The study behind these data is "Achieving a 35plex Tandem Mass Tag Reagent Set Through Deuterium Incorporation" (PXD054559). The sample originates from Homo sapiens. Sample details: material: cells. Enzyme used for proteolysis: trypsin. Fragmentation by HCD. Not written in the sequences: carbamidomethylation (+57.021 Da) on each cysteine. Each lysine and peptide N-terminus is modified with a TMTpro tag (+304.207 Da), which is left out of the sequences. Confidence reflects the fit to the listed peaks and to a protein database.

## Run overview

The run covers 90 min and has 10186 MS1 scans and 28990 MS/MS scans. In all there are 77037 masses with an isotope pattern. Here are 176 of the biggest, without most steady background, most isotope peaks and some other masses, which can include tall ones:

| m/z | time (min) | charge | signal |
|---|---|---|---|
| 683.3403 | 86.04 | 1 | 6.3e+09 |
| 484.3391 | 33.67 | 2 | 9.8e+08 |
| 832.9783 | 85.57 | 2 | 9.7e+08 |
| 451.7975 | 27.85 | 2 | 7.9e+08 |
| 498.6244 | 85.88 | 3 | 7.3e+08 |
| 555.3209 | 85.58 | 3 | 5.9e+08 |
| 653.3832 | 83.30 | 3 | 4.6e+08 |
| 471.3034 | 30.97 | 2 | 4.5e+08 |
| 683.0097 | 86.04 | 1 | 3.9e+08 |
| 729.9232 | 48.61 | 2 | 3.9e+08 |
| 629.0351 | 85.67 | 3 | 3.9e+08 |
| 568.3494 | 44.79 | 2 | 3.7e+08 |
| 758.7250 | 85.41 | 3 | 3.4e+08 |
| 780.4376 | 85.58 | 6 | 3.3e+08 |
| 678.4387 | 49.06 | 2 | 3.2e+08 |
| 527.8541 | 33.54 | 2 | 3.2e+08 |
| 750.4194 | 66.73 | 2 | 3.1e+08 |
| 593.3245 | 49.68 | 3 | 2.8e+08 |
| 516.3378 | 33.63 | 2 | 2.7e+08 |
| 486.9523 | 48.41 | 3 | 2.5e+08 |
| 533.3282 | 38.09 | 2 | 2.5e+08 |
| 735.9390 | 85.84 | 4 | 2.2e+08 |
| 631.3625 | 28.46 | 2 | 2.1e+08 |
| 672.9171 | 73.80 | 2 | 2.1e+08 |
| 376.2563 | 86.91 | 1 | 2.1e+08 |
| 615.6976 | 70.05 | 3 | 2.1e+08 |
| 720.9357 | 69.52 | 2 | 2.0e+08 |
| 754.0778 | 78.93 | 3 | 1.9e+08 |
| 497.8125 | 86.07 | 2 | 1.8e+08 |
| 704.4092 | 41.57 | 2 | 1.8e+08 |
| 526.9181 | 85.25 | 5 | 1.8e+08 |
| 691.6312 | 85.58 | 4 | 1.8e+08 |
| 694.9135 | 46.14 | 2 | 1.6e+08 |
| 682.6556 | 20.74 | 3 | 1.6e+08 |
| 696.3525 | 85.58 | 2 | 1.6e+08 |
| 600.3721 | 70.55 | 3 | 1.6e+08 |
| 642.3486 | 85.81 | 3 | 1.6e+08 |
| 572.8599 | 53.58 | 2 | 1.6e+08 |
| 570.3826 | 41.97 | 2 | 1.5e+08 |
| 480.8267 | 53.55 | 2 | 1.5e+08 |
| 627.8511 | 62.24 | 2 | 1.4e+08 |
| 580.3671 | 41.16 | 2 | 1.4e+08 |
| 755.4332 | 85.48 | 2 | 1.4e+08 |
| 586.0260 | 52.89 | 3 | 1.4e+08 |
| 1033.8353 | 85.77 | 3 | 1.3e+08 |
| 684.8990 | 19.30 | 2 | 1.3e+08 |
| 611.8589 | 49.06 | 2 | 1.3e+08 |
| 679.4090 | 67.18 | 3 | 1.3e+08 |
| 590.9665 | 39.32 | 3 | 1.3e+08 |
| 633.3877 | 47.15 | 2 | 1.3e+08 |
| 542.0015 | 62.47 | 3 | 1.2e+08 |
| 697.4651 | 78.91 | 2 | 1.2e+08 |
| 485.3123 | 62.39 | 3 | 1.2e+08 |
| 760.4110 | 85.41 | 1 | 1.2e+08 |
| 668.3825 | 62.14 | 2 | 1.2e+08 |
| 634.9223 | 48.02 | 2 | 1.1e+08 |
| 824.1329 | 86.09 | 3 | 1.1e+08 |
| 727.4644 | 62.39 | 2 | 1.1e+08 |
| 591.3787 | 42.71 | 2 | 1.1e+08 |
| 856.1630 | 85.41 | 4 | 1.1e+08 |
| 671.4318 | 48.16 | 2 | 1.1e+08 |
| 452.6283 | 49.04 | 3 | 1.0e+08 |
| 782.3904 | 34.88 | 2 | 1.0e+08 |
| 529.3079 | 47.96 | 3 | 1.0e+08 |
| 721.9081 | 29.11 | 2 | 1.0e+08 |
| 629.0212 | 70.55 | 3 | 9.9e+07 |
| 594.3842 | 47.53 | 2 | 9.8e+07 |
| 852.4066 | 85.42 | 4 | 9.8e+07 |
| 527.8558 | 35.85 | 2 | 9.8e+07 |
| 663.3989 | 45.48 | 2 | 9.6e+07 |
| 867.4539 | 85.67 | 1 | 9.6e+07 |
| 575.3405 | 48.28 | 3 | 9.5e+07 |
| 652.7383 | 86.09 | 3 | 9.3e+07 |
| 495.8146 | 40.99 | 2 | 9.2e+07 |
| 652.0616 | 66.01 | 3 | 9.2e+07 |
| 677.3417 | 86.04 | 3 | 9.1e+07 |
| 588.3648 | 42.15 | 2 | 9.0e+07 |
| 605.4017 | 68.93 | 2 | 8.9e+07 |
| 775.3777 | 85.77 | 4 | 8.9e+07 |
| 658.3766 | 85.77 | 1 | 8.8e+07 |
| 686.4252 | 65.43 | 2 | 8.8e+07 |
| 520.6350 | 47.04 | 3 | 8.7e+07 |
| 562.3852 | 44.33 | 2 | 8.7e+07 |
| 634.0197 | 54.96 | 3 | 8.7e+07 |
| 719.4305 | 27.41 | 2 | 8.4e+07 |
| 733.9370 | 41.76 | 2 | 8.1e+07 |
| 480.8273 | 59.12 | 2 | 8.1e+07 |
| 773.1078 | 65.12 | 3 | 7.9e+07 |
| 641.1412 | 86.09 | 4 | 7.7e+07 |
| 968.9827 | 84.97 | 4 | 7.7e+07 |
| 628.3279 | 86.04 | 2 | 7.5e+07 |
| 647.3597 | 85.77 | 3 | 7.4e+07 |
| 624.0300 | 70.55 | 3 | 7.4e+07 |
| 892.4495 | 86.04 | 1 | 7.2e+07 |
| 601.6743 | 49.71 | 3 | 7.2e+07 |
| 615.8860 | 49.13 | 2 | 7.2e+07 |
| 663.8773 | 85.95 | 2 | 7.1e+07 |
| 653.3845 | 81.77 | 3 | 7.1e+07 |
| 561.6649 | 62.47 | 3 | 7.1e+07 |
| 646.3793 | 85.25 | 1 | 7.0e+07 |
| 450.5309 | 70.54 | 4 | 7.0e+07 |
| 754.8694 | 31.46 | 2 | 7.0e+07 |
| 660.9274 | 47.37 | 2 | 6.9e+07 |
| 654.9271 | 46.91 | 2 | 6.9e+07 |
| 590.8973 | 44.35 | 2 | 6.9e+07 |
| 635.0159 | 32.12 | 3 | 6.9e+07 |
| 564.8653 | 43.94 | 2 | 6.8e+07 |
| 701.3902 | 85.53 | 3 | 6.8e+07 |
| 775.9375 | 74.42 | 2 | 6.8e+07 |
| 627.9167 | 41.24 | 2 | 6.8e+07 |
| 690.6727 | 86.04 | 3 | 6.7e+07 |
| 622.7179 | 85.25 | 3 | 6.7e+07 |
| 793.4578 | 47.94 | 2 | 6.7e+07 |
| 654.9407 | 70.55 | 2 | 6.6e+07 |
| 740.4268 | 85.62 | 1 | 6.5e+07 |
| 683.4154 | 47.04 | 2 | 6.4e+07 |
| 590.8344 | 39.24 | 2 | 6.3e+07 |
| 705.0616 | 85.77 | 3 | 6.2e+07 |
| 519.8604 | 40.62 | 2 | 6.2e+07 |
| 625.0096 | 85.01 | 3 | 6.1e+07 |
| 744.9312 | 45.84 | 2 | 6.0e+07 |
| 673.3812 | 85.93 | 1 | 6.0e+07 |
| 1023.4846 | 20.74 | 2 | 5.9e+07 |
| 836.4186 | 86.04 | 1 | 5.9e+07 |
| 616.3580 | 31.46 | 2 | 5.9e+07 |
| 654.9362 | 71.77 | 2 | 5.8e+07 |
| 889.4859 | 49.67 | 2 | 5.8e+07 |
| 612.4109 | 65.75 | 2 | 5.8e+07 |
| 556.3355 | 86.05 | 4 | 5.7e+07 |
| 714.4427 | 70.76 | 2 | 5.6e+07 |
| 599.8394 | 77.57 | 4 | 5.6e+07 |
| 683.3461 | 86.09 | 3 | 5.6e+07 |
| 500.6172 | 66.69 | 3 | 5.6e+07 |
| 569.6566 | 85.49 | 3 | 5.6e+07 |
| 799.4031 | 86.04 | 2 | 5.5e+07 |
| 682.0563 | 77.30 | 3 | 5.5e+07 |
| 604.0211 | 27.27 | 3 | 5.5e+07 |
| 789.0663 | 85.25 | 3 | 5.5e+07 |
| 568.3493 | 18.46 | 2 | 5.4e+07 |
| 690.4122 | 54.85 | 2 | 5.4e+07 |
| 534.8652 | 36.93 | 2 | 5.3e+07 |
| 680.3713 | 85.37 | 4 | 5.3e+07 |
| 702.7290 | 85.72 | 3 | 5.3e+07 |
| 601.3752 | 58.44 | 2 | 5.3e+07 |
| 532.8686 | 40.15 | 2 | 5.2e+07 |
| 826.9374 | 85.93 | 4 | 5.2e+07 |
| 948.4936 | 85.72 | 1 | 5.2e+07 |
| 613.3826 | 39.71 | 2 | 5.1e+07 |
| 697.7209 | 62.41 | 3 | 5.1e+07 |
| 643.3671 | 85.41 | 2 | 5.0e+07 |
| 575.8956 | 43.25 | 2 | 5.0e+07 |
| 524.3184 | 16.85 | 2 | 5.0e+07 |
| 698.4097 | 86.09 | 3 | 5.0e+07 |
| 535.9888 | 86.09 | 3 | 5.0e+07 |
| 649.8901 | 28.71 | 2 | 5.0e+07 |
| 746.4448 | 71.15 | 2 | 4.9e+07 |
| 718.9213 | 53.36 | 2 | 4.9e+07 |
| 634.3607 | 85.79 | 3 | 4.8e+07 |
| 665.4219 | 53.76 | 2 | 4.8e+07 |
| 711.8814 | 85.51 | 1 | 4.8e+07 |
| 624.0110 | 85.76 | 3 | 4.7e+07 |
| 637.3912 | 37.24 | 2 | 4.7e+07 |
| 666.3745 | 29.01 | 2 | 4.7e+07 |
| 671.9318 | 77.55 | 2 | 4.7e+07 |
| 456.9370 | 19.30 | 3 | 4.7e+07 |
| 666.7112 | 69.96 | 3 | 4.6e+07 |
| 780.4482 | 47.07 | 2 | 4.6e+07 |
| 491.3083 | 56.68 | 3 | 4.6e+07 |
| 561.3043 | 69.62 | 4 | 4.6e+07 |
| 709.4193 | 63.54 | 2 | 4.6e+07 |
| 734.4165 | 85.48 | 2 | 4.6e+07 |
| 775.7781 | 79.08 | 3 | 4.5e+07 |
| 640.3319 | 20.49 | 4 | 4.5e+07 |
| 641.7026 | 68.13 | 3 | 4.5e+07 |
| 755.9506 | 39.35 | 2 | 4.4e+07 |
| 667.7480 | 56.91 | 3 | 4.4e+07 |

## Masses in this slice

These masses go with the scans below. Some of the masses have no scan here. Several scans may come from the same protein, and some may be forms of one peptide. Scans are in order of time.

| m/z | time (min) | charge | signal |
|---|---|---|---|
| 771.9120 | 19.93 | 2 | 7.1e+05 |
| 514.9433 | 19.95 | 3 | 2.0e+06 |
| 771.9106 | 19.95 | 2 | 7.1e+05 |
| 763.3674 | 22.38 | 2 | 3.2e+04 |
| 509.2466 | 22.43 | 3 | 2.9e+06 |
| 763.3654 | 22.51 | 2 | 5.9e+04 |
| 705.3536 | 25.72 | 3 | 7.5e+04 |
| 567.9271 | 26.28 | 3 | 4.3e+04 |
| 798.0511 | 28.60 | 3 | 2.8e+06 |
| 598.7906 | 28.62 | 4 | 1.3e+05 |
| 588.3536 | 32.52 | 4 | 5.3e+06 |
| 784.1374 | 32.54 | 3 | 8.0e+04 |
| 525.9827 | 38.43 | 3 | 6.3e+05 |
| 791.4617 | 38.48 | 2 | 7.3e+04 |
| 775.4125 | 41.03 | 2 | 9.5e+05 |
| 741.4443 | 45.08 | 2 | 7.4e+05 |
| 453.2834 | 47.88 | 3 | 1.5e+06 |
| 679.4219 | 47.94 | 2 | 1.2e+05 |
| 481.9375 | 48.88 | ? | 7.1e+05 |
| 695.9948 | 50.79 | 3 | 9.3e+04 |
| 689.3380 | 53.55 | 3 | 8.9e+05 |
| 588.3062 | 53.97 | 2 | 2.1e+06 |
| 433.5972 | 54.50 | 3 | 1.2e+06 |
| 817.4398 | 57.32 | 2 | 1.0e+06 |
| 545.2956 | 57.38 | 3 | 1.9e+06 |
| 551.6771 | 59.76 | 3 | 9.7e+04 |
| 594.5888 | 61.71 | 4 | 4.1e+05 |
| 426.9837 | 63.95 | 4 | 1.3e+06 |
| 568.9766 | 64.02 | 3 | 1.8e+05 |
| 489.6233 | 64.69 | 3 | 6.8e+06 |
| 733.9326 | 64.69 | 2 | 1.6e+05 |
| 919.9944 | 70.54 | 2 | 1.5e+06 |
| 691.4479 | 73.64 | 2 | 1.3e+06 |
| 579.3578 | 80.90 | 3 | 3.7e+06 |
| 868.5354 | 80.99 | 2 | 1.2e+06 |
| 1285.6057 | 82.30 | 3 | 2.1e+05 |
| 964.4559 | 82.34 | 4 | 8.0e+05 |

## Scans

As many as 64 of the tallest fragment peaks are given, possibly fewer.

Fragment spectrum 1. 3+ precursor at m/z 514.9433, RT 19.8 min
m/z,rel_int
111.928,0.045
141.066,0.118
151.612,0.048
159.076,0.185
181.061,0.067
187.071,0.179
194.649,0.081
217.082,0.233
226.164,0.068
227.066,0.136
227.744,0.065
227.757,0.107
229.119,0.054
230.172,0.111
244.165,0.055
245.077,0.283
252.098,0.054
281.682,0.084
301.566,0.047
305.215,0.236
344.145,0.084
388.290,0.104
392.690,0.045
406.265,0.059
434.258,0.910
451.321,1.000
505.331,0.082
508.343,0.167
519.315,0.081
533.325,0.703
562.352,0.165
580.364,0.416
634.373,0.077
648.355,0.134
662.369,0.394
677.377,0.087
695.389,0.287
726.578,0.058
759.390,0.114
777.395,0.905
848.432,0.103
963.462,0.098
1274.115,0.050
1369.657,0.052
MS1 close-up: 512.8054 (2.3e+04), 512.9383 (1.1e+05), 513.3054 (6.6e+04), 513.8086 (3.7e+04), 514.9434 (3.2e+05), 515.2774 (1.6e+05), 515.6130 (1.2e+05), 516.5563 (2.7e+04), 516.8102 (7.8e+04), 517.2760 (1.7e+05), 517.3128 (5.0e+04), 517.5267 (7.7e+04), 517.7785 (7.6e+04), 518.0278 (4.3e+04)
Top hit: EVEDADEK, 99%
Peak labels:
| m/z | ion |
|---|---|
| 451.321 | y1 |
| 226.164 | y1^2 |
| 580.364 | y2 |
| 695.389 | y3 |
| 434.258 | b1 |
| 533.325 | b2 |
| 662.369 | b3 |
| 777.395 | b4 |
| 848.432 | b5 |
| 963.462 | b6 |
| 562.352 | y2-18 |
| 281.682 | y2-18^2 |
| 677.377 | y3-18 |
| 759.390 | b4-18 |
| 406.265 | a1 |
| 505.331 | a2 |
| 634.373 | a3 |
| 159.076 | int(DA-28) |
| 187.071 | int(DA) |
| 217.082 | int(ED-28) |
| 227.066 | int(ED-18) |
| 229.119 | int(VE) |
| 245.077 | int(ED) |
| 344.145 | int(VED) |
| 305.215 | tag ion |

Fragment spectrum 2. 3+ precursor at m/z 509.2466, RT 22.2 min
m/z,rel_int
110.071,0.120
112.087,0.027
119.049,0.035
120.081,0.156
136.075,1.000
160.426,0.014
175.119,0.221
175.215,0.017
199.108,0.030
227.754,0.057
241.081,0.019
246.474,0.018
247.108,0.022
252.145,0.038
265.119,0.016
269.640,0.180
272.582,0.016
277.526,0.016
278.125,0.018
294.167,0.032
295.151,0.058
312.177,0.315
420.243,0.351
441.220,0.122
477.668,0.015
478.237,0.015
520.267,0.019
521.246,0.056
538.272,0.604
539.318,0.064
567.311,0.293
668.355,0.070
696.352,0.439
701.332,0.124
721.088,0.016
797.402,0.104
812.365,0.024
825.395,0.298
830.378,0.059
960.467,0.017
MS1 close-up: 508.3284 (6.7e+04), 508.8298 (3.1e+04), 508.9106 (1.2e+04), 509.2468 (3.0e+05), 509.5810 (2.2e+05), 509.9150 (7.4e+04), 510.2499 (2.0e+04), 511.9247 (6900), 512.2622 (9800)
Top hit: DFEEYPEHR, 99%
Peak labels:
| m/z | ion |
|---|---|
| 175.119 | y1 |
| 312.177 | y2 |
| 441.220 | y3 |
| 538.272 | y4 |
| 269.640 | y4^2 |
| 701.332 | y5 |
| 830.378 | y6 |
| 420.243 | b1 |
| 567.311 | b2 |
| 696.352 | b3 |
| 825.395 | b4 |
| 294.167 | y2-18 |
| 295.151 | y2-17 |
| 520.267 | y4-18 |
| 521.246 | y4-17 |
| 812.365 | y6-18 |
| 539.318 | a2 |
| 668.355 | a3 |
| 797.402 | a4 |
| 110.071 | imm. H |
| 112.087 | imm. R-17 |
| 120.081 | imm. F |
| 136.075 | imm. Y |

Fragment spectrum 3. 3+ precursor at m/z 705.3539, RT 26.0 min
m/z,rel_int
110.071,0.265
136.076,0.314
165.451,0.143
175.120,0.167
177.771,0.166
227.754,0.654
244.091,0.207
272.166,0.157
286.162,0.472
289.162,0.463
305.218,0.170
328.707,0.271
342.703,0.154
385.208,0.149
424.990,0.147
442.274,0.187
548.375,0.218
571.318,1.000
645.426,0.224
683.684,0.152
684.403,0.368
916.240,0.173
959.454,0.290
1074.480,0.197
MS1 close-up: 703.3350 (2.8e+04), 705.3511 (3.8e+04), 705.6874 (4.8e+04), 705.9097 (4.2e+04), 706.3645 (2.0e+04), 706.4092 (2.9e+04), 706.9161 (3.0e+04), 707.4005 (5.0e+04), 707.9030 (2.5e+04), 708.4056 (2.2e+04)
Top hit: HEIINEDQENAIDNR, 99%
Peak labels:
| m/z | ion |
|---|---|
| 175.120 | y1 |
| 289.162 | y2 |
| 959.454 | y8 |
| 1074.480 | y9 |
| 442.274 | b1 |
| 571.318 | b2 |
| 286.162 | b2^2 |
| 684.403 | b3 |
| 342.703 | b3^2 |
| 244.091 | int(NE) |
| 110.071 | imm. H |

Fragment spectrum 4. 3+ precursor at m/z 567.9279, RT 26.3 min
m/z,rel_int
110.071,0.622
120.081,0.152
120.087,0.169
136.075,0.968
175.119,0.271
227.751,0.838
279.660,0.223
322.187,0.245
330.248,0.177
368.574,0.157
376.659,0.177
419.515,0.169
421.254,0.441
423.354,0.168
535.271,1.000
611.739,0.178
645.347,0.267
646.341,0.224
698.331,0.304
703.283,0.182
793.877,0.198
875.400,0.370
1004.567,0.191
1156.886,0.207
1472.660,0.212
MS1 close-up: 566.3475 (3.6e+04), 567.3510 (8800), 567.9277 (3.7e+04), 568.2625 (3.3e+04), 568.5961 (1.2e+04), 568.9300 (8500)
Top hit: DDYEDDSHVFR, 99%
Peak labels:
| m/z | ion |
|---|---|
| 175.119 | y1 |
| 322.187 | y2 |
| 421.254 | y3 |
| 279.660 | y4^2 |
| 645.347 | y5 |
| 875.400 | y7 |
| 535.271 | b2 |
| 698.331 | b3 |
| 110.071 | imm. H |
| 120.081 | imm. F |
| 136.075 | imm. Y |

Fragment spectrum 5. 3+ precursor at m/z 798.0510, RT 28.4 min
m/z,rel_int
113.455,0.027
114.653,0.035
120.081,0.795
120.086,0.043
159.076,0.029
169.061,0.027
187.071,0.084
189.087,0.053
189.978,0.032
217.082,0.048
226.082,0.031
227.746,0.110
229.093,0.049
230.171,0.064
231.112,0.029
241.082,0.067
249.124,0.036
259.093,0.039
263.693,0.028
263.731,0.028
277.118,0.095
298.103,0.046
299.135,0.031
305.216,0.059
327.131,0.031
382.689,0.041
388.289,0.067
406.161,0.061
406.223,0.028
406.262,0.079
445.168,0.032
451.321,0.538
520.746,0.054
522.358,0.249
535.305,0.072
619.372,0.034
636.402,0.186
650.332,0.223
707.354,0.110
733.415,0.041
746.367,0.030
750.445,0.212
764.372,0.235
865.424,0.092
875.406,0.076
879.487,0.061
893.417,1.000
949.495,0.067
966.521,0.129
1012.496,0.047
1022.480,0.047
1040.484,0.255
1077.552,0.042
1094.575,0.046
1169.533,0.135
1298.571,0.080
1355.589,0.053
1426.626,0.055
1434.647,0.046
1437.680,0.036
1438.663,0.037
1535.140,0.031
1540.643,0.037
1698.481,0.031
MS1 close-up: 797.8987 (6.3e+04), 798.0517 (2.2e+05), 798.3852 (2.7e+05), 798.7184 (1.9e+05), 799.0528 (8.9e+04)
Top hit: TEDGGEFEEGASENNAK, 99%
Peak labels:
| m/z | ion |
|---|---|
| 451.321 | y1 |
| 522.358 | y2 |
| 636.402 | y3 |
| 750.445 | y4 |
| 879.487 | y5 |
| 966.521 | y6 |
| 1094.575 | y8 |
| 406.262 | b1 |
| 535.305 | b2 |
| 650.332 | b3 |
| 707.354 | b4 |
| 764.372 | b5 |
| 893.417 | b6 |
| 1040.484 | b7 |
| 1169.533 | b8 |
| 1298.571 | b9 |
| 1355.589 | b10 |
| 1426.626 | b11 |
| 619.372 | y3-17 |
| 733.415 | y4-17 |
| 949.495 | y6-17 |
| 1077.552 | y8-17 |
| 746.367 | b5-18 |
| 875.406 | b6-18 |
| 1022.480 | b7-18 |
| 865.424 | a6 |
| 1012.496 | a7 |
| 159.076 | int(AS) |
| 169.061 | int(GE-18) |
| 187.071 | int(GE) |
| 189.087 | int(SE-28) |
| 217.082 | int(SE) |
| 229.093 | int(NN) |
| 241.082 | int(EE-18) |
| 249.124 | int(EF-28) |
| 259.093 | int(EE) |
| 277.118 | int(EF) |
| 406.161 | int(EFE) |
| 445.168 | int(SENN) |
| 120.081 | imm. F |
| 305.216 | tag ion |

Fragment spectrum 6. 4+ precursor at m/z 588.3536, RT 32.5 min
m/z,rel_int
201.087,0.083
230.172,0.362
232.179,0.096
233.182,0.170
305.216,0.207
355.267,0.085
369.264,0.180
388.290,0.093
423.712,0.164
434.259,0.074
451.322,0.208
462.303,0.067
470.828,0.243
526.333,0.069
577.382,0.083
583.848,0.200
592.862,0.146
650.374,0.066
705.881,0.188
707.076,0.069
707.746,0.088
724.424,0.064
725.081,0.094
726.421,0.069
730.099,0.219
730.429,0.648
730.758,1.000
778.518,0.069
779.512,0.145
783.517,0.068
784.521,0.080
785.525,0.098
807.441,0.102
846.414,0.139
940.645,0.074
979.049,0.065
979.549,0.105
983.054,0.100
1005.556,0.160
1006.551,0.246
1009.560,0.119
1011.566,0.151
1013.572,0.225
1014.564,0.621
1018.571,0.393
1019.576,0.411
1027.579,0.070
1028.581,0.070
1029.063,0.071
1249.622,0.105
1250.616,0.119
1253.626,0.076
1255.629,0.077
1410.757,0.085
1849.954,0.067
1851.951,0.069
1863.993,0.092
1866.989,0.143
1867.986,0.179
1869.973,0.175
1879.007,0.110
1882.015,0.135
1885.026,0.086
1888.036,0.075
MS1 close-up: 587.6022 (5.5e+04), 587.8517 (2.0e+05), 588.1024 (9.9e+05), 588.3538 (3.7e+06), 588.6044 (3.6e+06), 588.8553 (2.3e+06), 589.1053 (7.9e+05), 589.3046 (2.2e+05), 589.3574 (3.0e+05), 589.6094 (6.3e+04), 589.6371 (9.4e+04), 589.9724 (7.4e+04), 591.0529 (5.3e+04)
Top hit: KWQDEDGKK, 99%
Peak labels:
| m/z | ion |
|---|---|
| 451.322 | y1 |
| 940.645 | y3 |
| 470.828 | y3^2 |
| 592.862 | y5^2 |
| 650.374 | y6^2 |
| 807.441 | y8^2 |
| 369.264 | b1^2 |
| 462.303 | b2^2 |
| 526.333 | b3^2 |
| 583.848 | b4^2 |
| 1410.757 | b6 |
| 705.881 | b6^2 |
| 305.216 | tag ion |

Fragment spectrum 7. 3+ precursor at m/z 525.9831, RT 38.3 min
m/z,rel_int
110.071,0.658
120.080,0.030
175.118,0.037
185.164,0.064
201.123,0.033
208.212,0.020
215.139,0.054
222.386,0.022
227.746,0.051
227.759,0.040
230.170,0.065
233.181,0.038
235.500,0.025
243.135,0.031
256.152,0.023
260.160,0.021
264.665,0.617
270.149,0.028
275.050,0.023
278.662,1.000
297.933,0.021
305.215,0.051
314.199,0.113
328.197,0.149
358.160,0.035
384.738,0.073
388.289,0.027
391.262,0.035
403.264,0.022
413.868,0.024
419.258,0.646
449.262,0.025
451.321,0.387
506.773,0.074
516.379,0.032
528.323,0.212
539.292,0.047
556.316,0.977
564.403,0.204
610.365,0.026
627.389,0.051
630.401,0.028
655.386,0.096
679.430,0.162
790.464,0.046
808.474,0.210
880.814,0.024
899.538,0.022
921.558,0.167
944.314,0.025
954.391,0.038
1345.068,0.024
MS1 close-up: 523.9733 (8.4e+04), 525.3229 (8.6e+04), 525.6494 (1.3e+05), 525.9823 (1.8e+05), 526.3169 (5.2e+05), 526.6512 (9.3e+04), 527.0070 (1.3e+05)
Top hit: NHVIEDIK, 99%
Peak labels:
| m/z | ion |
|---|---|
| 451.321 | y1 |
| 564.403 | y2 |
| 679.430 | y3 |
| 808.474 | y4 |
| 921.558 | y5 |
| 419.258 | b1 |
| 556.316 | b2 |
| 278.662 | b2^2 |
| 655.386 | b3 |
| 328.197 | b3^2 |
| 384.738 | b4^2 |
| 449.262 | b5^2 |
| 506.773 | b6^2 |
| 790.464 | y4-18 |
| 539.292 | b2-17 |
| 270.149 | b2-17^2 |
| 391.262 | a1 |
| 528.323 | a2 |
| 627.389 | a3 |
| 215.139 | int(IE-28) |
| 243.135 | int(IE) |
| 358.160 | int(IED) |
| 110.071 | imm. H |
| 305.215 | tag ion |

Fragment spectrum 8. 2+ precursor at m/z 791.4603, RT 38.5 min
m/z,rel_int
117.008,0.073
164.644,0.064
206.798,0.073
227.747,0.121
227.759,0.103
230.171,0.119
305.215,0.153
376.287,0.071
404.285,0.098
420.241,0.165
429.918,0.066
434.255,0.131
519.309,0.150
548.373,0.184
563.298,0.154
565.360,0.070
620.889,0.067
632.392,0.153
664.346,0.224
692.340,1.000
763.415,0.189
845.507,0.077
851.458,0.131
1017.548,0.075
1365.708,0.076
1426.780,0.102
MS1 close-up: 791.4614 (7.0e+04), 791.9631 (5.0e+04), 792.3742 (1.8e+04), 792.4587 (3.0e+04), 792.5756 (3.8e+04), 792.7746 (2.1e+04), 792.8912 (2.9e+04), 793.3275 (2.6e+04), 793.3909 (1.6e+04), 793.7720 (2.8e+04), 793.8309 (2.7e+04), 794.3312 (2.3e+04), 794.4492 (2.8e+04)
Top hit: DVLVNGDNK, 99%
Peak labels:
| m/z | ion |
|---|---|
| 565.360 | y2 |
| 851.458 | y5 |
| 420.241 | b1 |
| 519.309 | b2 |
| 632.392 | b3 |
| 845.507 | b5 |
| 1017.548 | b7 |
| 305.215 | tag ion |

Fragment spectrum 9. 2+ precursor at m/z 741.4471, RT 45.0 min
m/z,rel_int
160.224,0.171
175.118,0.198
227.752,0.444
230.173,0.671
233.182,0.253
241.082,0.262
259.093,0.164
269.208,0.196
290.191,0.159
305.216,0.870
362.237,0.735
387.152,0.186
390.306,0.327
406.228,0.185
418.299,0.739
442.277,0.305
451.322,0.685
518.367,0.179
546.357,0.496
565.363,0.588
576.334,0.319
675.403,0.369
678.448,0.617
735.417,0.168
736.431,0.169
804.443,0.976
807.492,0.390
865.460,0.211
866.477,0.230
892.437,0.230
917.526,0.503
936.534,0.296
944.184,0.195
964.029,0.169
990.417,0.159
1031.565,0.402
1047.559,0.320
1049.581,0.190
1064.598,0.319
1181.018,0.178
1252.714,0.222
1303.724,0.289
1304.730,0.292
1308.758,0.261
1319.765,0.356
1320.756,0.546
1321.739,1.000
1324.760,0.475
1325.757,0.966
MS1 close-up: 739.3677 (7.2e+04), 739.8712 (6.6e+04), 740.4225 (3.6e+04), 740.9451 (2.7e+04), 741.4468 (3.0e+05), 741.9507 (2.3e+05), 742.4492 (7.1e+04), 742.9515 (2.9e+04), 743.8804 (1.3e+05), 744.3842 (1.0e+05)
Top hit: LQEELNK, 50% or IQEELNK, 50%
These differ only by I and L, which have the same mass.
Peak labels under the best match:
| m/z | ion |
|---|---|
| 451.322 | y1 |
| 565.363 | y2 |
| 678.448 | y3 |
| 807.492 | y4 |
| 936.534 | y5 |
| 1064.598 | y6 |
| 418.299 | b1 |
| 546.357 | b2 |
| 675.403 | b3 |
| 804.443 | b4 |
| 917.526 | b5 |
| 1031.565 | b6 |
| 1047.559 | y6-17 |
| 390.306 | a1 |
| 518.367 | a2 |
| 387.152 | int(QEE) |
| 305.216 | tag ion |

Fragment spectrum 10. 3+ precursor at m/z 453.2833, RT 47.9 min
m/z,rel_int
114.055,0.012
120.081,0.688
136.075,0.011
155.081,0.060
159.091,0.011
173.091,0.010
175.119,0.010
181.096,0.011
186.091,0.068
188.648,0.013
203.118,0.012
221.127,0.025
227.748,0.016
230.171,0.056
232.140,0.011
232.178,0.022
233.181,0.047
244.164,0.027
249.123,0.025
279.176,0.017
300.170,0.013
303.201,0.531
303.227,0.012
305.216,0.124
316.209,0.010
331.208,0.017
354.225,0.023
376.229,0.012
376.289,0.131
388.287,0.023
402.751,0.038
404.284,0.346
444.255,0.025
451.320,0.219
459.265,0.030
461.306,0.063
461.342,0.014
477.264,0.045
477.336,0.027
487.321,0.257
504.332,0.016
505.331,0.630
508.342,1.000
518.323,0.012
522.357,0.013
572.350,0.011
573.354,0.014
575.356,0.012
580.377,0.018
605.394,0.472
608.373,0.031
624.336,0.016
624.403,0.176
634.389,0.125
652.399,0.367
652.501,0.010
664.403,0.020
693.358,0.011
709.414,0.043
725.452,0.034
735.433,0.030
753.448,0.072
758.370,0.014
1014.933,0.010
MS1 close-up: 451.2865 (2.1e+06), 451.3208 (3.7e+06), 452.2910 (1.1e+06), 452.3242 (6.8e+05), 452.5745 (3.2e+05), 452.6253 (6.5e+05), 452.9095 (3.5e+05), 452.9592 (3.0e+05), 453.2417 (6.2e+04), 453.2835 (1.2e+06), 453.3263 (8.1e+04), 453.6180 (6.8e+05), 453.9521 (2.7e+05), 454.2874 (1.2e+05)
Top hit: VTFTPGK, 98%
Peak labels:
| m/z | ion |
|---|---|
| 451.320 | y1 |
| 508.342 | y2 |
| 605.394 | y3 |
| 303.201 | y3^2 |
| 404.284 | b1 |
| 505.331 | b2 |
| 652.399 | b3 |
| 753.448 | b4 |
| 487.321 | b2-18 |
| 634.389 | b3-18 |
| 735.433 | b4-18 |
| 376.289 | a1 |
| 477.336 | a2 |
| 624.403 | a3 |
| 725.452 | a4 |
| 155.081 | int(PG) |
| 221.127 | int(TF-28) |
| 249.123 | int(TF) |
| 120.081 | imm. F |
| 305.216 | tag ion |

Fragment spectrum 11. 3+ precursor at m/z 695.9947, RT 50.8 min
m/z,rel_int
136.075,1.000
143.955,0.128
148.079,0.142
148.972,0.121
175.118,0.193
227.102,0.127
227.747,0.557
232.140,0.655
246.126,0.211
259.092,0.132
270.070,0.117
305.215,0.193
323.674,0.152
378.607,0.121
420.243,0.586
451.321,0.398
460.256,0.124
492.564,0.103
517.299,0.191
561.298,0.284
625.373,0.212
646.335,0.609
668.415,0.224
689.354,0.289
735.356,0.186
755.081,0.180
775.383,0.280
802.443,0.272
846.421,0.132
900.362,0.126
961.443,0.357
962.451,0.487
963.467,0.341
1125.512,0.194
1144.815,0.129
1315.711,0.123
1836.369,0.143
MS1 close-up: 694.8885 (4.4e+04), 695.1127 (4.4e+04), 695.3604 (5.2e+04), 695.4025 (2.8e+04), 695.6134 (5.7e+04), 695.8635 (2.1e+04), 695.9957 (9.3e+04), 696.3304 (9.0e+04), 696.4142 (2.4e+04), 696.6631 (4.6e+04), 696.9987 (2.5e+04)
Top hit: DPEEADYCIQTLDGR, 99%
Peak labels:
| m/z | ion |
|---|---|
| 175.118 | y1 |
| 232.140 | y2 |
| 460.256 | y4 |
| 561.298 | y5 |
| 689.354 | y6 |
| 802.443 | y7 |
| 420.243 | b1 |
| 517.299 | b2 |
| 646.335 | b3 |
| 775.383 | b4 |
| 846.421 | b5 |
| 961.443 | b6 |
| 227.102 | int(PE) |
| 259.092 | int(EE) |
| 136.075 | imm. Y |
| 305.215 | tag ion |

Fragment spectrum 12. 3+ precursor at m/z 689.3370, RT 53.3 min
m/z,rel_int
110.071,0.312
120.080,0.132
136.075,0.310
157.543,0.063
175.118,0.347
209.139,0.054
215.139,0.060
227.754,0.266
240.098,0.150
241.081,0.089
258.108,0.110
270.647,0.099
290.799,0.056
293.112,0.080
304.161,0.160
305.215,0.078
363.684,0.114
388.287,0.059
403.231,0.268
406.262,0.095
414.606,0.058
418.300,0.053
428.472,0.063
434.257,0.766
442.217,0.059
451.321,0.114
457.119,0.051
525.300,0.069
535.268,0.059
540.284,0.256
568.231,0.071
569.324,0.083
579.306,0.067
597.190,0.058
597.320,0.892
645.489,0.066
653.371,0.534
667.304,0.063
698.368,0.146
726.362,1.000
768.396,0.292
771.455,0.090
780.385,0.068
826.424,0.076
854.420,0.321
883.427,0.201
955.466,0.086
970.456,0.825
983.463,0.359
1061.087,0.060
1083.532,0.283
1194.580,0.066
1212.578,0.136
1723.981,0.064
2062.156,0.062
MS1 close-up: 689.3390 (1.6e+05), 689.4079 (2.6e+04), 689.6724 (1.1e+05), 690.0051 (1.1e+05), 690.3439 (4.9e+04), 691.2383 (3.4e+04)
Top hit: EYEQELSDDLHVER, 99%
Peak labels:
| m/z | ion |
|---|---|
| 175.118 | y1 |
| 304.161 | y2 |
| 403.231 | y3 |
| 540.284 | y4 |
| 270.647 | y4^2 |
| 653.371 | y5 |
| 768.396 | y6 |
| 883.427 | y7 |
| 442.217 | y7^2 |
| 970.456 | y8 |
| 1083.532 | y9 |
| 1212.578 | y10 |
| 434.257 | b1 |
| 597.320 | b2 |
| 726.362 | b3 |
| 854.420 | b4 |
| 983.463 | b5 |
| 1194.580 | y10-18 |
| 579.306 | b2-18 |
| 406.262 | a1 |
| 569.324 | a2 |
| 698.368 | a3 |
| 826.424 | a4 |
| 955.466 | a5 |
| 240.098 | int(EQ-18) |
| 258.108 | int(EQ) |
| 293.112 | int(YE) |
| 110.071 | imm. H |
| 136.075 | imm. Y |
| 305.215 | tag ion |

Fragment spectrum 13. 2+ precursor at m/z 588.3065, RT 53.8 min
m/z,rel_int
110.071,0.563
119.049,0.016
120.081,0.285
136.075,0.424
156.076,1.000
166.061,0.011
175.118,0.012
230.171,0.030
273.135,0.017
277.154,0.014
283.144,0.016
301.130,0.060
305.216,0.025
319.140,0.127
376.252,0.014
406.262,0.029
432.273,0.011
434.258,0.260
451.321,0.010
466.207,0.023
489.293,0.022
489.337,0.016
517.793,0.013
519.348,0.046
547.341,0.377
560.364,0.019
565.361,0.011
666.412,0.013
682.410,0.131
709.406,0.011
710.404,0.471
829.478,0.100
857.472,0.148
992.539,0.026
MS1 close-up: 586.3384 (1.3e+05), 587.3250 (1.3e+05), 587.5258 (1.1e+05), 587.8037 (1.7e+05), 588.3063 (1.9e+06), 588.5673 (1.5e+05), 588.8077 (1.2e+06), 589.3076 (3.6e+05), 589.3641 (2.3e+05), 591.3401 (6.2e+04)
Top hit: unknown

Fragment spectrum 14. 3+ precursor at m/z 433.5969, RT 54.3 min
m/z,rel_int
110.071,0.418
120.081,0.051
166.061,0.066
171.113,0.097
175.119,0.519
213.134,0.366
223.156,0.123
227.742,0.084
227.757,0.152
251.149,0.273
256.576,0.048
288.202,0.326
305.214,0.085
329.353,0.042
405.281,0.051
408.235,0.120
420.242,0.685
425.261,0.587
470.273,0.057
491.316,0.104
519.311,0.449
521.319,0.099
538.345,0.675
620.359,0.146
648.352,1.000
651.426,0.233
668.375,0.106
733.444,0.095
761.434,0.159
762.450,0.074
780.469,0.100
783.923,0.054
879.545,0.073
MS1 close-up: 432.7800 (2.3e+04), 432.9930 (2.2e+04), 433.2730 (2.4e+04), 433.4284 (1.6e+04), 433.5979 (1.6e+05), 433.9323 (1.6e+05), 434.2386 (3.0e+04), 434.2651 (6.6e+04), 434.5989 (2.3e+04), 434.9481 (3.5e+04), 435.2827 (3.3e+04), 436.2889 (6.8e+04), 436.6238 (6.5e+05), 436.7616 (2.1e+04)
Top hit: DVEILHLR, 99%
Peak labels:
| m/z | ion |
|---|---|
| 175.119 | y1 |
| 288.202 | y2 |
| 425.261 | y3 |
| 213.134 | y3^2 |
| 538.345 | y4 |
| 651.426 | y5 |
| 780.469 | y6 |
| 879.545 | y7 |
| 420.242 | b1 |
| 519.311 | b2 |
| 648.352 | b3 |
| 761.434 | b4 |
| 408.235 | y3-17 |
| 521.319 | y4-17 |
| 491.316 | a2 |
| 620.359 | a3 |
| 733.444 | a4 |
| 223.156 | int(LH-28) |
| 251.149 | int(LH) |
| 110.071 | imm. H |
| 305.214 | tag ion |

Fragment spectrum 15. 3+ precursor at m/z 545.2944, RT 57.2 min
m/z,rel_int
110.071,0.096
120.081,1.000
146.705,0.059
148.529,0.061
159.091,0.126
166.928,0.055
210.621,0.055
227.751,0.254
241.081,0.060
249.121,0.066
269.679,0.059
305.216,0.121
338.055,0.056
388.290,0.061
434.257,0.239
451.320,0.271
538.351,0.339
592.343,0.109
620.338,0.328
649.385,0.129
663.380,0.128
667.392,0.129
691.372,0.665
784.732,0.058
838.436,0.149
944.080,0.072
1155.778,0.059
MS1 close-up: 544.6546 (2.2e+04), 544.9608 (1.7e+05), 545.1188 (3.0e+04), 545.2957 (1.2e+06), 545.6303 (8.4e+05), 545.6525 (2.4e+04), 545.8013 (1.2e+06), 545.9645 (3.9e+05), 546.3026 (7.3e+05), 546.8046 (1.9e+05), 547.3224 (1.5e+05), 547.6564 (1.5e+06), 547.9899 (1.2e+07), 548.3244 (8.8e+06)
Top hit: EWAFEESK, 99%
Peak labels:
| m/z | ion |
|---|---|
| 451.320 | y1 |
| 538.351 | y2 |
| 269.679 | y2^2 |
| 667.392 | y3 |
| 434.257 | b1 |
| 620.338 | b2 |
| 691.372 | b3 |
| 838.436 | b4 |
| 649.385 | y3-18 |
| 592.343 | a2 |
| 663.380 | a3 |
| 120.081 | imm. F |
| 159.091 | imm. W |
| 305.216 | tag ion |

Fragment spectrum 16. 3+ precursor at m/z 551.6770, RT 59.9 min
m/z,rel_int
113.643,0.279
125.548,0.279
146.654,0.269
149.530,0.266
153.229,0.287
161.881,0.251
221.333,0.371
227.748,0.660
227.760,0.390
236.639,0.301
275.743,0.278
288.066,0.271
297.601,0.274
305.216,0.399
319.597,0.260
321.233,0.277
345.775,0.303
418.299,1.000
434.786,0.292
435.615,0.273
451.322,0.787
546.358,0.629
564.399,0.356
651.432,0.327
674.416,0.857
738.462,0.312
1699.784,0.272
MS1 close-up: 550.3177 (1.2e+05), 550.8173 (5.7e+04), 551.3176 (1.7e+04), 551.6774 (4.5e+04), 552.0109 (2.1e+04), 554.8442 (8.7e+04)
Top hit: LQQLQSSIK, 99%
Peak labels:
| m/z | ion |
|---|---|
| 451.322 | y1 |
| 564.399 | y2 |
| 651.432 | y3 |
| 738.462 | y4 |
| 418.299 | b1 |
| 546.358 | b2 |
| 674.416 | b3 |
| 305.216 | tag ion |

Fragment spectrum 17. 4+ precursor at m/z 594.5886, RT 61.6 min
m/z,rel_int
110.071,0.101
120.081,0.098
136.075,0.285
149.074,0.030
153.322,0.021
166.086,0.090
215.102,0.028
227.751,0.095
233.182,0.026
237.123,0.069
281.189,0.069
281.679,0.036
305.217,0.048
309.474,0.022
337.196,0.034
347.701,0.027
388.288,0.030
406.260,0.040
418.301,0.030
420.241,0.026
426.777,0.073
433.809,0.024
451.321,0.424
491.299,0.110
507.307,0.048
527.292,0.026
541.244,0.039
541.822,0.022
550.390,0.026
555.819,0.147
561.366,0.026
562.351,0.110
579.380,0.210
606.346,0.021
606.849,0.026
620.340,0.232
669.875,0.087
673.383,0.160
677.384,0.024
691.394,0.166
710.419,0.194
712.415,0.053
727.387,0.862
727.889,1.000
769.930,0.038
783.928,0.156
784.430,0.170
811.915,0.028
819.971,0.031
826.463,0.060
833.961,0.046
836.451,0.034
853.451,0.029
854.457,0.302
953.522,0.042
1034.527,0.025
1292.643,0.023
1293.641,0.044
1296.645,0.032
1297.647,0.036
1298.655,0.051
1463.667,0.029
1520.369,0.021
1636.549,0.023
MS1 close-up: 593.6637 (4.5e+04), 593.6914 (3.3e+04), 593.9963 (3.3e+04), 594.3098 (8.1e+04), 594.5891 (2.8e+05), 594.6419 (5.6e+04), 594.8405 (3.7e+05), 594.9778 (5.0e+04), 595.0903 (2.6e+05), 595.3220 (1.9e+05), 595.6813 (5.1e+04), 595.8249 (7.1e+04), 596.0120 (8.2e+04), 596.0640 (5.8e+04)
Top hit: DKEEEVDLVMQK, 99%
Peak labels:
| m/z | ion |
|---|---|
| 451.321 | y1 |
| 579.380 | y2 |
| 710.419 | y3 |
| 420.241 | b1 |
| 426.777 | b2^2 |
| 491.299 | b3^2 |
| 555.819 | b4^2 |
| 620.340 | b5^2 |
| 669.875 | b6^2 |
| 727.387 | b7^2 |
| 783.928 | b8^2 |
| 561.366 | y2-18 |
| 562.351 | y2-17 |
| 281.679 | y2-17^2 |
| 215.102 | int(VD) |
| 673.383 | int(KEE-18) |
| 691.394 | int(KEE) |
| 305.217 | tag ion |
| 727.889 | b7^2 13C |
| 784.430 | b8^2 13C |

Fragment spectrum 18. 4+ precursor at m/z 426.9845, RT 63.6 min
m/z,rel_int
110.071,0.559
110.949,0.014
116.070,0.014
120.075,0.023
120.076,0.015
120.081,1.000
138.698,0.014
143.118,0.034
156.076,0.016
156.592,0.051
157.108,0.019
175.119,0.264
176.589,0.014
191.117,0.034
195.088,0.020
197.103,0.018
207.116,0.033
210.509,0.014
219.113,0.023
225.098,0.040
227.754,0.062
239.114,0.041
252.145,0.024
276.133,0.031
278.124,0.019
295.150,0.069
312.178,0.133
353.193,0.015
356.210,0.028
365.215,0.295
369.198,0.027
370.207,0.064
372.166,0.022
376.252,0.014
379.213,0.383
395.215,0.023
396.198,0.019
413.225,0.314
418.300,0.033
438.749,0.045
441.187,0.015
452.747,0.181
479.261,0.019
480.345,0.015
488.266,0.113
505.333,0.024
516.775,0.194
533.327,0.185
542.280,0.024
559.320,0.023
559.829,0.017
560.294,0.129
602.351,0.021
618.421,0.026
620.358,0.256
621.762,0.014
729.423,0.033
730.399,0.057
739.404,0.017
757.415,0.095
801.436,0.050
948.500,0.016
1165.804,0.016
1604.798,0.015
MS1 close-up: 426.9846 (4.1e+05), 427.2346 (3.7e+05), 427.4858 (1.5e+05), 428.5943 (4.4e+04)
Top hit: LDSHFAGLFTHR, 99%
Peak labels:
| m/z | ion |
|---|---|
| 175.119 | y1 |
| 312.178 | y2 |
| 156.592 | y2^2 |
| 413.225 | y3 |
| 207.116 | y3^2 |
| 560.294 | y4 |
| 730.399 | y6 |
| 801.436 | y7 |
| 948.500 | y8 |
| 418.300 | b1 |
| 533.327 | b2 |
| 620.358 | b3 |
| 757.415 | b4 |
| 379.213 | b4^2 |
| 452.747 | b5^2 |
| 488.266 | b6^2 |
| 516.775 | b7^2 |
| 157.108 | y1-18 |
| 295.150 | y2-17 |
| 395.215 | y3-18 |
| 396.198 | y3-17 |
| 542.280 | y4-18 |
| 602.351 | b3-18 |
| 739.404 | b4-18 |
| 370.207 | b4-18^2 |
| 479.261 | b6-18^2 |
| 505.333 | a2 |
| 729.423 | a4 |
| 191.117 | int(FA-28) |
| 197.103 | int(SH-28) |
| 219.113 | int(FA) |
| 225.098 | int(SH) |
| 239.114 | int(TH) |
| 276.133 | int(FAG) |
| 372.166 | int(SHF) |
| 110.071 | imm. H |
| 120.081 | imm. F |

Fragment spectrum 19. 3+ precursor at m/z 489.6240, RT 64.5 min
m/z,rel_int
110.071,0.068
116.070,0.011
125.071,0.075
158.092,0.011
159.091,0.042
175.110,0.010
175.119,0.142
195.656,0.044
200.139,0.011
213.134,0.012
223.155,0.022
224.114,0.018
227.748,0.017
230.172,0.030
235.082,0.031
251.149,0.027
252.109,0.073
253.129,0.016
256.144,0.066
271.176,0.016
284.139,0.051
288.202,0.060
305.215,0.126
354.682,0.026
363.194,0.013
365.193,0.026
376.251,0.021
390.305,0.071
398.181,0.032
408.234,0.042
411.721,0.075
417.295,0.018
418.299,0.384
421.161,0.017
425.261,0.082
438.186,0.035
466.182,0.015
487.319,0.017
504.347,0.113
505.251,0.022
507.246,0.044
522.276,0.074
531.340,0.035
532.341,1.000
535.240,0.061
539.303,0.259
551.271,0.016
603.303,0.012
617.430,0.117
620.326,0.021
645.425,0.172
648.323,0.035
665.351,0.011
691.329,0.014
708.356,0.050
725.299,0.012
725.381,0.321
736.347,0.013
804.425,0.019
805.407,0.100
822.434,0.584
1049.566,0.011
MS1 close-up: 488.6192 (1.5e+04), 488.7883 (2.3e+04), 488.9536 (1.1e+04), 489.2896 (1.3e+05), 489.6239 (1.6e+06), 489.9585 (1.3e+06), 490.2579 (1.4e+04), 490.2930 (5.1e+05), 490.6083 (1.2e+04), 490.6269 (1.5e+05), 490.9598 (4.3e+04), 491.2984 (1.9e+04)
Top hit: LNIPWNHIR, 99%
Peak labels:
| m/z | ion |
|---|---|
| 175.119 | y1 |
| 288.202 | y2 |
| 425.261 | y3 |
| 213.134 | y3^2 |
| 539.303 | y4 |
| 725.381 | y5 |
| 363.194 | y5^2 |
| 822.434 | y6 |
| 411.721 | y6^2 |
| 1049.566 | y8 |
| 418.299 | b1 |
| 532.341 | b2 |
| 645.425 | b3 |
| 158.092 | y1-17 |
| 271.176 | y2-17 |
| 408.234 | y3-17 |
| 522.276 | y4-17 |
| 708.356 | y5-17 |
| 354.682 | y5-17^2 |
| 805.407 | y6-17 |
| 390.305 | a1 |
| 504.347 | a2 |
| 617.430 | a3 |
| 223.155 | int(HI-28) |
| 224.114 | int(NH-28) |
| 251.149 | int(HI) |
| 252.109 | int(NH) |
| 256.144 | int(PW-28) |
| 284.139 | int(PW) |
| 365.193 | int(NHI) |
| 398.181 | int(PWN) |
| 438.186 | int(WNH) |
| 535.240 | int(PWNH) |
| 551.271 | int(WNHI) |
| 648.323 | int(PWNHI) |
| 110.071 | imm. H |
| 159.091 | imm. W |
| 305.215 | tag ion |

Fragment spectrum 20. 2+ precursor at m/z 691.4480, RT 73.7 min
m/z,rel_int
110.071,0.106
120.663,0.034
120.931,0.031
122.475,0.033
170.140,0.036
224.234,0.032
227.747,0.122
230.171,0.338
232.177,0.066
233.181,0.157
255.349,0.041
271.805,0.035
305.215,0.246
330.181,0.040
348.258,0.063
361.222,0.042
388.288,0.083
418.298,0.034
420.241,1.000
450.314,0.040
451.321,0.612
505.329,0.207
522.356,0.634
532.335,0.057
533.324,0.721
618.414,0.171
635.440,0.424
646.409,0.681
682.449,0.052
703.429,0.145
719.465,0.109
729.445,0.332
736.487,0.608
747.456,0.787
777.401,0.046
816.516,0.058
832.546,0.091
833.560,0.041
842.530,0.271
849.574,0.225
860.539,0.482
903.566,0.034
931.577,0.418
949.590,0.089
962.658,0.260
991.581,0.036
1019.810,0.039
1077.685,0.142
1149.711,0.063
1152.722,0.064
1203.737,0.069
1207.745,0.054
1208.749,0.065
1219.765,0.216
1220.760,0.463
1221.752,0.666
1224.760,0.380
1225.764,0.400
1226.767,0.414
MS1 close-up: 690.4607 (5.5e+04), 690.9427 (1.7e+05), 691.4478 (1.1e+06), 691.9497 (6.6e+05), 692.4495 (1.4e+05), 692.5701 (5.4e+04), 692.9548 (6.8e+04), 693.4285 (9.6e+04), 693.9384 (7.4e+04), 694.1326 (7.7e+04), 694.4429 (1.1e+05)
Top hit: DLLTLAK, 90% or DLITLAK, 10%
These differ only by I and L, which have the same mass.
Peak labels under the best match:
| m/z | ion |
|---|---|
| 451.321 | y1 |
| 522.356 | y2 |
| 635.440 | y3 |
| 736.487 | y4 |
| 849.574 | y5 |
| 962.658 | y6 |
| 420.241 | b1 |
| 533.324 | b2 |
| 646.409 | b3 |
| 747.456 | b4 |
| 860.539 | b5 |
| 931.577 | b6 |
| 719.465 | y4-17 |
| 832.546 | y5-17 |
| 729.445 | b4-18 |
| 842.530 | b5-18 |
| 505.329 | a2 |
| 618.414 | a3 |
| 682.449 | precursor-18^2 |
| 305.215 | tag ion |

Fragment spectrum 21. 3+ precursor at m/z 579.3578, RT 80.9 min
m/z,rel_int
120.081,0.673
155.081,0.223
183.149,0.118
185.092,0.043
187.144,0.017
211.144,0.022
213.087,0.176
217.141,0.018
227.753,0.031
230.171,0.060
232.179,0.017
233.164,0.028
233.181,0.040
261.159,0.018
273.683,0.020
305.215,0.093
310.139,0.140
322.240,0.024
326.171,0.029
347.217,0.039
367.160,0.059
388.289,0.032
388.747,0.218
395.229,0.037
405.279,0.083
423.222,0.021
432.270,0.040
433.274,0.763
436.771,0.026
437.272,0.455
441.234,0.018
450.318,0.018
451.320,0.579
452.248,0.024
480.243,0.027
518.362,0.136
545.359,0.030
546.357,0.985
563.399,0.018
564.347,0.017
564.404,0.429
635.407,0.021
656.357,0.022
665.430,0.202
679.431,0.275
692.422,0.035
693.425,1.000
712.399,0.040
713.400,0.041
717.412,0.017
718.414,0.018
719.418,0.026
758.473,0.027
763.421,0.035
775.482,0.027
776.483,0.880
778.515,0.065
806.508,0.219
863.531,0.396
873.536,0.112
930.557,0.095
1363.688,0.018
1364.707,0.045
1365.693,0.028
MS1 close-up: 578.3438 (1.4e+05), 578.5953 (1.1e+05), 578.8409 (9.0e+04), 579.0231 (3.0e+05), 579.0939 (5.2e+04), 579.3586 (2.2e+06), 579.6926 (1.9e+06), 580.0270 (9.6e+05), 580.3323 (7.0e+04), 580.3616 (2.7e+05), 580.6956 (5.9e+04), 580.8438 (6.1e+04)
Top hit: QIFIGPPDIK, 99%
Peak labels:
| m/z | ion |
|---|---|
| 451.320 | y1 |
| 564.404 | y2 |
| 679.431 | y3 |
| 776.483 | y4 |
| 388.747 | y4^2 |
| 873.536 | y5 |
| 437.272 | y5^2 |
| 930.557 | y6 |
| 433.274 | b1 |
| 546.357 | b2 |
| 693.425 | b3 |
| 806.508 | b4 |
| 863.531 | b5 |
| 758.473 | y4-18 |
| 405.279 | a1 |
| 518.362 | a2 |
| 665.430 | a3 |
| 778.515 | a4 |
| 155.081 | int(GP) |
| 185.092 | int(PD-28) |
| 213.087 | int(PD) |
| 233.164 | int(IF-28) |
| 261.159 | int(IF) |
| 310.139 | int(PPD) |
| 326.171 | int(PDI) |
| 367.160 | int(GPPD) |
| 423.222 | int(PPDI) |
| 120.081 | imm. F |
| 305.215 | tag ion |

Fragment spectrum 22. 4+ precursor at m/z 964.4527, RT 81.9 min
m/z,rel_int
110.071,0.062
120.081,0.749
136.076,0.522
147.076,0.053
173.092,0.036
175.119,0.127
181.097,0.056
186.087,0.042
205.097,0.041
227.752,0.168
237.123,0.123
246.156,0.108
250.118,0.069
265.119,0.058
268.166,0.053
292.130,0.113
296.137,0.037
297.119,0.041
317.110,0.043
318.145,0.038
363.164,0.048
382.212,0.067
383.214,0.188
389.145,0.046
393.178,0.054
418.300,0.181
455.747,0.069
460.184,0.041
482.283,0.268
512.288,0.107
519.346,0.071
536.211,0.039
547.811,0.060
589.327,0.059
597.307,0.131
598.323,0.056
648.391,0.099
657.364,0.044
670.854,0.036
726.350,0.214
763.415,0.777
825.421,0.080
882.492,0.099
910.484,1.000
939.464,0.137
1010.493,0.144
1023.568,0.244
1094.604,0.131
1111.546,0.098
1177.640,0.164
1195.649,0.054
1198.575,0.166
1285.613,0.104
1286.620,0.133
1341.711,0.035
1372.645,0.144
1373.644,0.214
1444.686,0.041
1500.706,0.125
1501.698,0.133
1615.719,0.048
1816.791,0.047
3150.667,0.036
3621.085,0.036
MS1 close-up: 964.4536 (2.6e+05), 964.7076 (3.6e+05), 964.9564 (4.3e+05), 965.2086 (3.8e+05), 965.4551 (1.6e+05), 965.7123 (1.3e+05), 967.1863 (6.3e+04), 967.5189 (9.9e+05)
Top hit: ITEDFIATYQANYGFSNDGASSSTANVEDVHAR, 99%
Peak labels:
| m/z | ion |
|---|---|
| 175.119 | y1 |
| 246.156 | y2 |
| 383.214 | y3 |
| 482.283 | y4 |
| 597.307 | y5 |
| 726.350 | y6 |
| 825.421 | y7 |
| 939.464 | y8 |
| 1010.493 | y9 |
| 1111.546 | y10 |
| 1198.575 | y11 |
| 1285.613 | y12 |
| 1372.645 | y13 |
| 1500.706 | y15 |
| 1615.719 | y16 |
| 1816.791 | y18 |
| 418.300 | b1 |
| 519.346 | b2 |
| 648.391 | b3 |
| 763.415 | b4 |
| 910.484 | b5 |
| 1023.568 | b6 |
| 1094.604 | b7 |
| 1195.649 | b8 |
| 1177.640 | b8-18 |
| 882.492 | a5 |
| 173.092 | int(AT) |
| 186.087 | int(AN) |
| 205.097 | int(GF) |
| 237.123 | int(TY-28) |
| 265.119 | int(TY) |
| 292.130 | int(YQ) |
| 317.110 | int(SND) |
| 363.164 | int(YQA) |
| 393.178 | int(TYQ) |
| 110.071 | imm. H |
| 120.081 | imm. F |
| 136.076 | imm. Y |
| 1286.620 | y12 13C |
| 1373.644 | y13 13C |
| 1501.698 | y15 13C |

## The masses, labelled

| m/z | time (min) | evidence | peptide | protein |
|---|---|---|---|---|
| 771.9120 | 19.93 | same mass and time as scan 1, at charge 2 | EVEDADEK | HTATSF1 |
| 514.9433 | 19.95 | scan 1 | EVEDADEK | HTATSF1 |
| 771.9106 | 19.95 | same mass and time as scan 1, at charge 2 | EVEDADEK | HTATSF1 |
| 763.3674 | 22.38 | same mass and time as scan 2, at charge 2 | DFEEYPEHR | XPO1 |
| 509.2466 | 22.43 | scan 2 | DFEEYPEHR | XPO1 |
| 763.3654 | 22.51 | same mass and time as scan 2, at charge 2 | DFEEYPEHR | XPO1 |
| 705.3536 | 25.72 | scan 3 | HEIINEDQENAIDNR | DEPDC1 |
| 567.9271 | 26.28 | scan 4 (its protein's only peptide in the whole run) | DDYEDDSHVFR | HABP4 (rests on one peptide) |
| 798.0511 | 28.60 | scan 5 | TEDGGEFEEGASENNAK | HTATSF1 |
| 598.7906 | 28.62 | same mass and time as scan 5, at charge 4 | TEDGGEFEEGASENNAK | HTATSF1 |
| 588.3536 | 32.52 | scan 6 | KWQDEDGKK | RPL3 |
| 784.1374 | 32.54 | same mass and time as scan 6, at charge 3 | KWQDEDGKK | RPL3 |
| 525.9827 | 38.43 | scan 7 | NHVIEDIK | DEPDC1 (or a close relative) |
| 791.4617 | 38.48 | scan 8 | DVLVNGDNK | CDC42BPA |
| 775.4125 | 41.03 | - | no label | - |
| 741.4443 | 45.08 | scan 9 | LQEELNK (I or L uncertain) | CDC42BPA (or a close relative) |
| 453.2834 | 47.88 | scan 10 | VTFTPGK | AFG3L2 |
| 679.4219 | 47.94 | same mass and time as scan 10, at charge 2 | VTFTPGK | AFG3L2 |
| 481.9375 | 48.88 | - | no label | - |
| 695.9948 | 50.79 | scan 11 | DPEEADYCIQTLDGR | HTATSF1 |
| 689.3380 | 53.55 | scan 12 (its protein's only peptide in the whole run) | EYEQELSDDLHVER | MRPL55 (rests on one peptide) |
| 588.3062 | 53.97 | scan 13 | no label | - |
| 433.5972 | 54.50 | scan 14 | DVEILHLR | SPECC1L |
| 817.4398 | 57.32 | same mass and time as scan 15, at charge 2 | EWAFEESK | AASDHPPT |
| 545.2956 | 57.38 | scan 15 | EWAFEESK | AASDHPPT |
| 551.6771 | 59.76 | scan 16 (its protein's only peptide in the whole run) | LQQLQSSIK | SCLT1 (rests on one peptide) |
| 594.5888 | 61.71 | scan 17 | DKEEEVDLVMQK | CDC42BPA |
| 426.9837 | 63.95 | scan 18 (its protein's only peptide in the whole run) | LDSHFAGLFTHR | TRIM47 (rests on one peptide) |
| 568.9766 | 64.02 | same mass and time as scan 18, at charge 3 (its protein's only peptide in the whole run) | LDSHFAGLFTHR | TRIM47 (rests on one peptide) |
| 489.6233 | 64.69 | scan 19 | LNIPWNHIR | AASDHPPT |
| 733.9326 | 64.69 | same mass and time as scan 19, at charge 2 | LNIPWNHIR | AASDHPPT |
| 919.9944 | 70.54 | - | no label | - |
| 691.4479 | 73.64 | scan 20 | DLLTLAK | SPECC1L (or a close relative) |
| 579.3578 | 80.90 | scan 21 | QIFIGPPDIK | AFG3L2 |
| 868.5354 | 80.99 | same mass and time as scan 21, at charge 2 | QIFIGPPDIK | AFG3L2 |
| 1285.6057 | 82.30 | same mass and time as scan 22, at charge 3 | ITEDFIATYQANYGFSNDGASSSTANVEDVHAR | HTATSF1 |
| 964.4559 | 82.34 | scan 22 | ITEDFIATYQANYGFSNDGASSSTANVEDVHAR | HTATSF1 |

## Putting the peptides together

- Scans 1, 5, 11 and 22: 4 peptides of 17S U2 SnRNP complex component HTATSF1 (HTATSF1, O43719). These scans cover residues 63-95, 321-335, 434-450 and 688-695 of its 755 residues.
- Scans 3 and 7: 2 peptides of DEP domain-containing protein 1A (DEPDC1, Q5TB30). These scans cover residues 82-89 and 165-179 of its 811 residues. 1 of the peptides could also come from a close relative.
- Scans 8, 9 and 17: 3 peptides of Serine/threonine-protein kinase MRCK alpha (CDC42BPA, Q5VT25). These scans cover residues 127-135, 602-613 and 896-902 of its 1732 residues. 1 of the peptides could also come from a close relative.
- Scans 10 and 21: 2 peptides of Mitochondrial inner membrane m-AAA protease component AFG3L2 (AFG3L2, Q9Y4W6). These scans cover residues 198-204 and 472-481 of its 797 residues.
- Scans 14 and 20: 2 peptides of Cytospin-A (SPECC1L, Q69YQ0). These scans cover residues 187-193 and 196-203 of its 1117 residues. 1 of the peptides could also come from a close relative.
- Scans 15 and 19: 2 peptides of L-aminoadipate-semialdehyde dehydrogenase-phosphopantetheinyl transferase (AASDHPPT, Q9NRN7). These scans cover residues 75-83 and 227-234 of its 309 residues.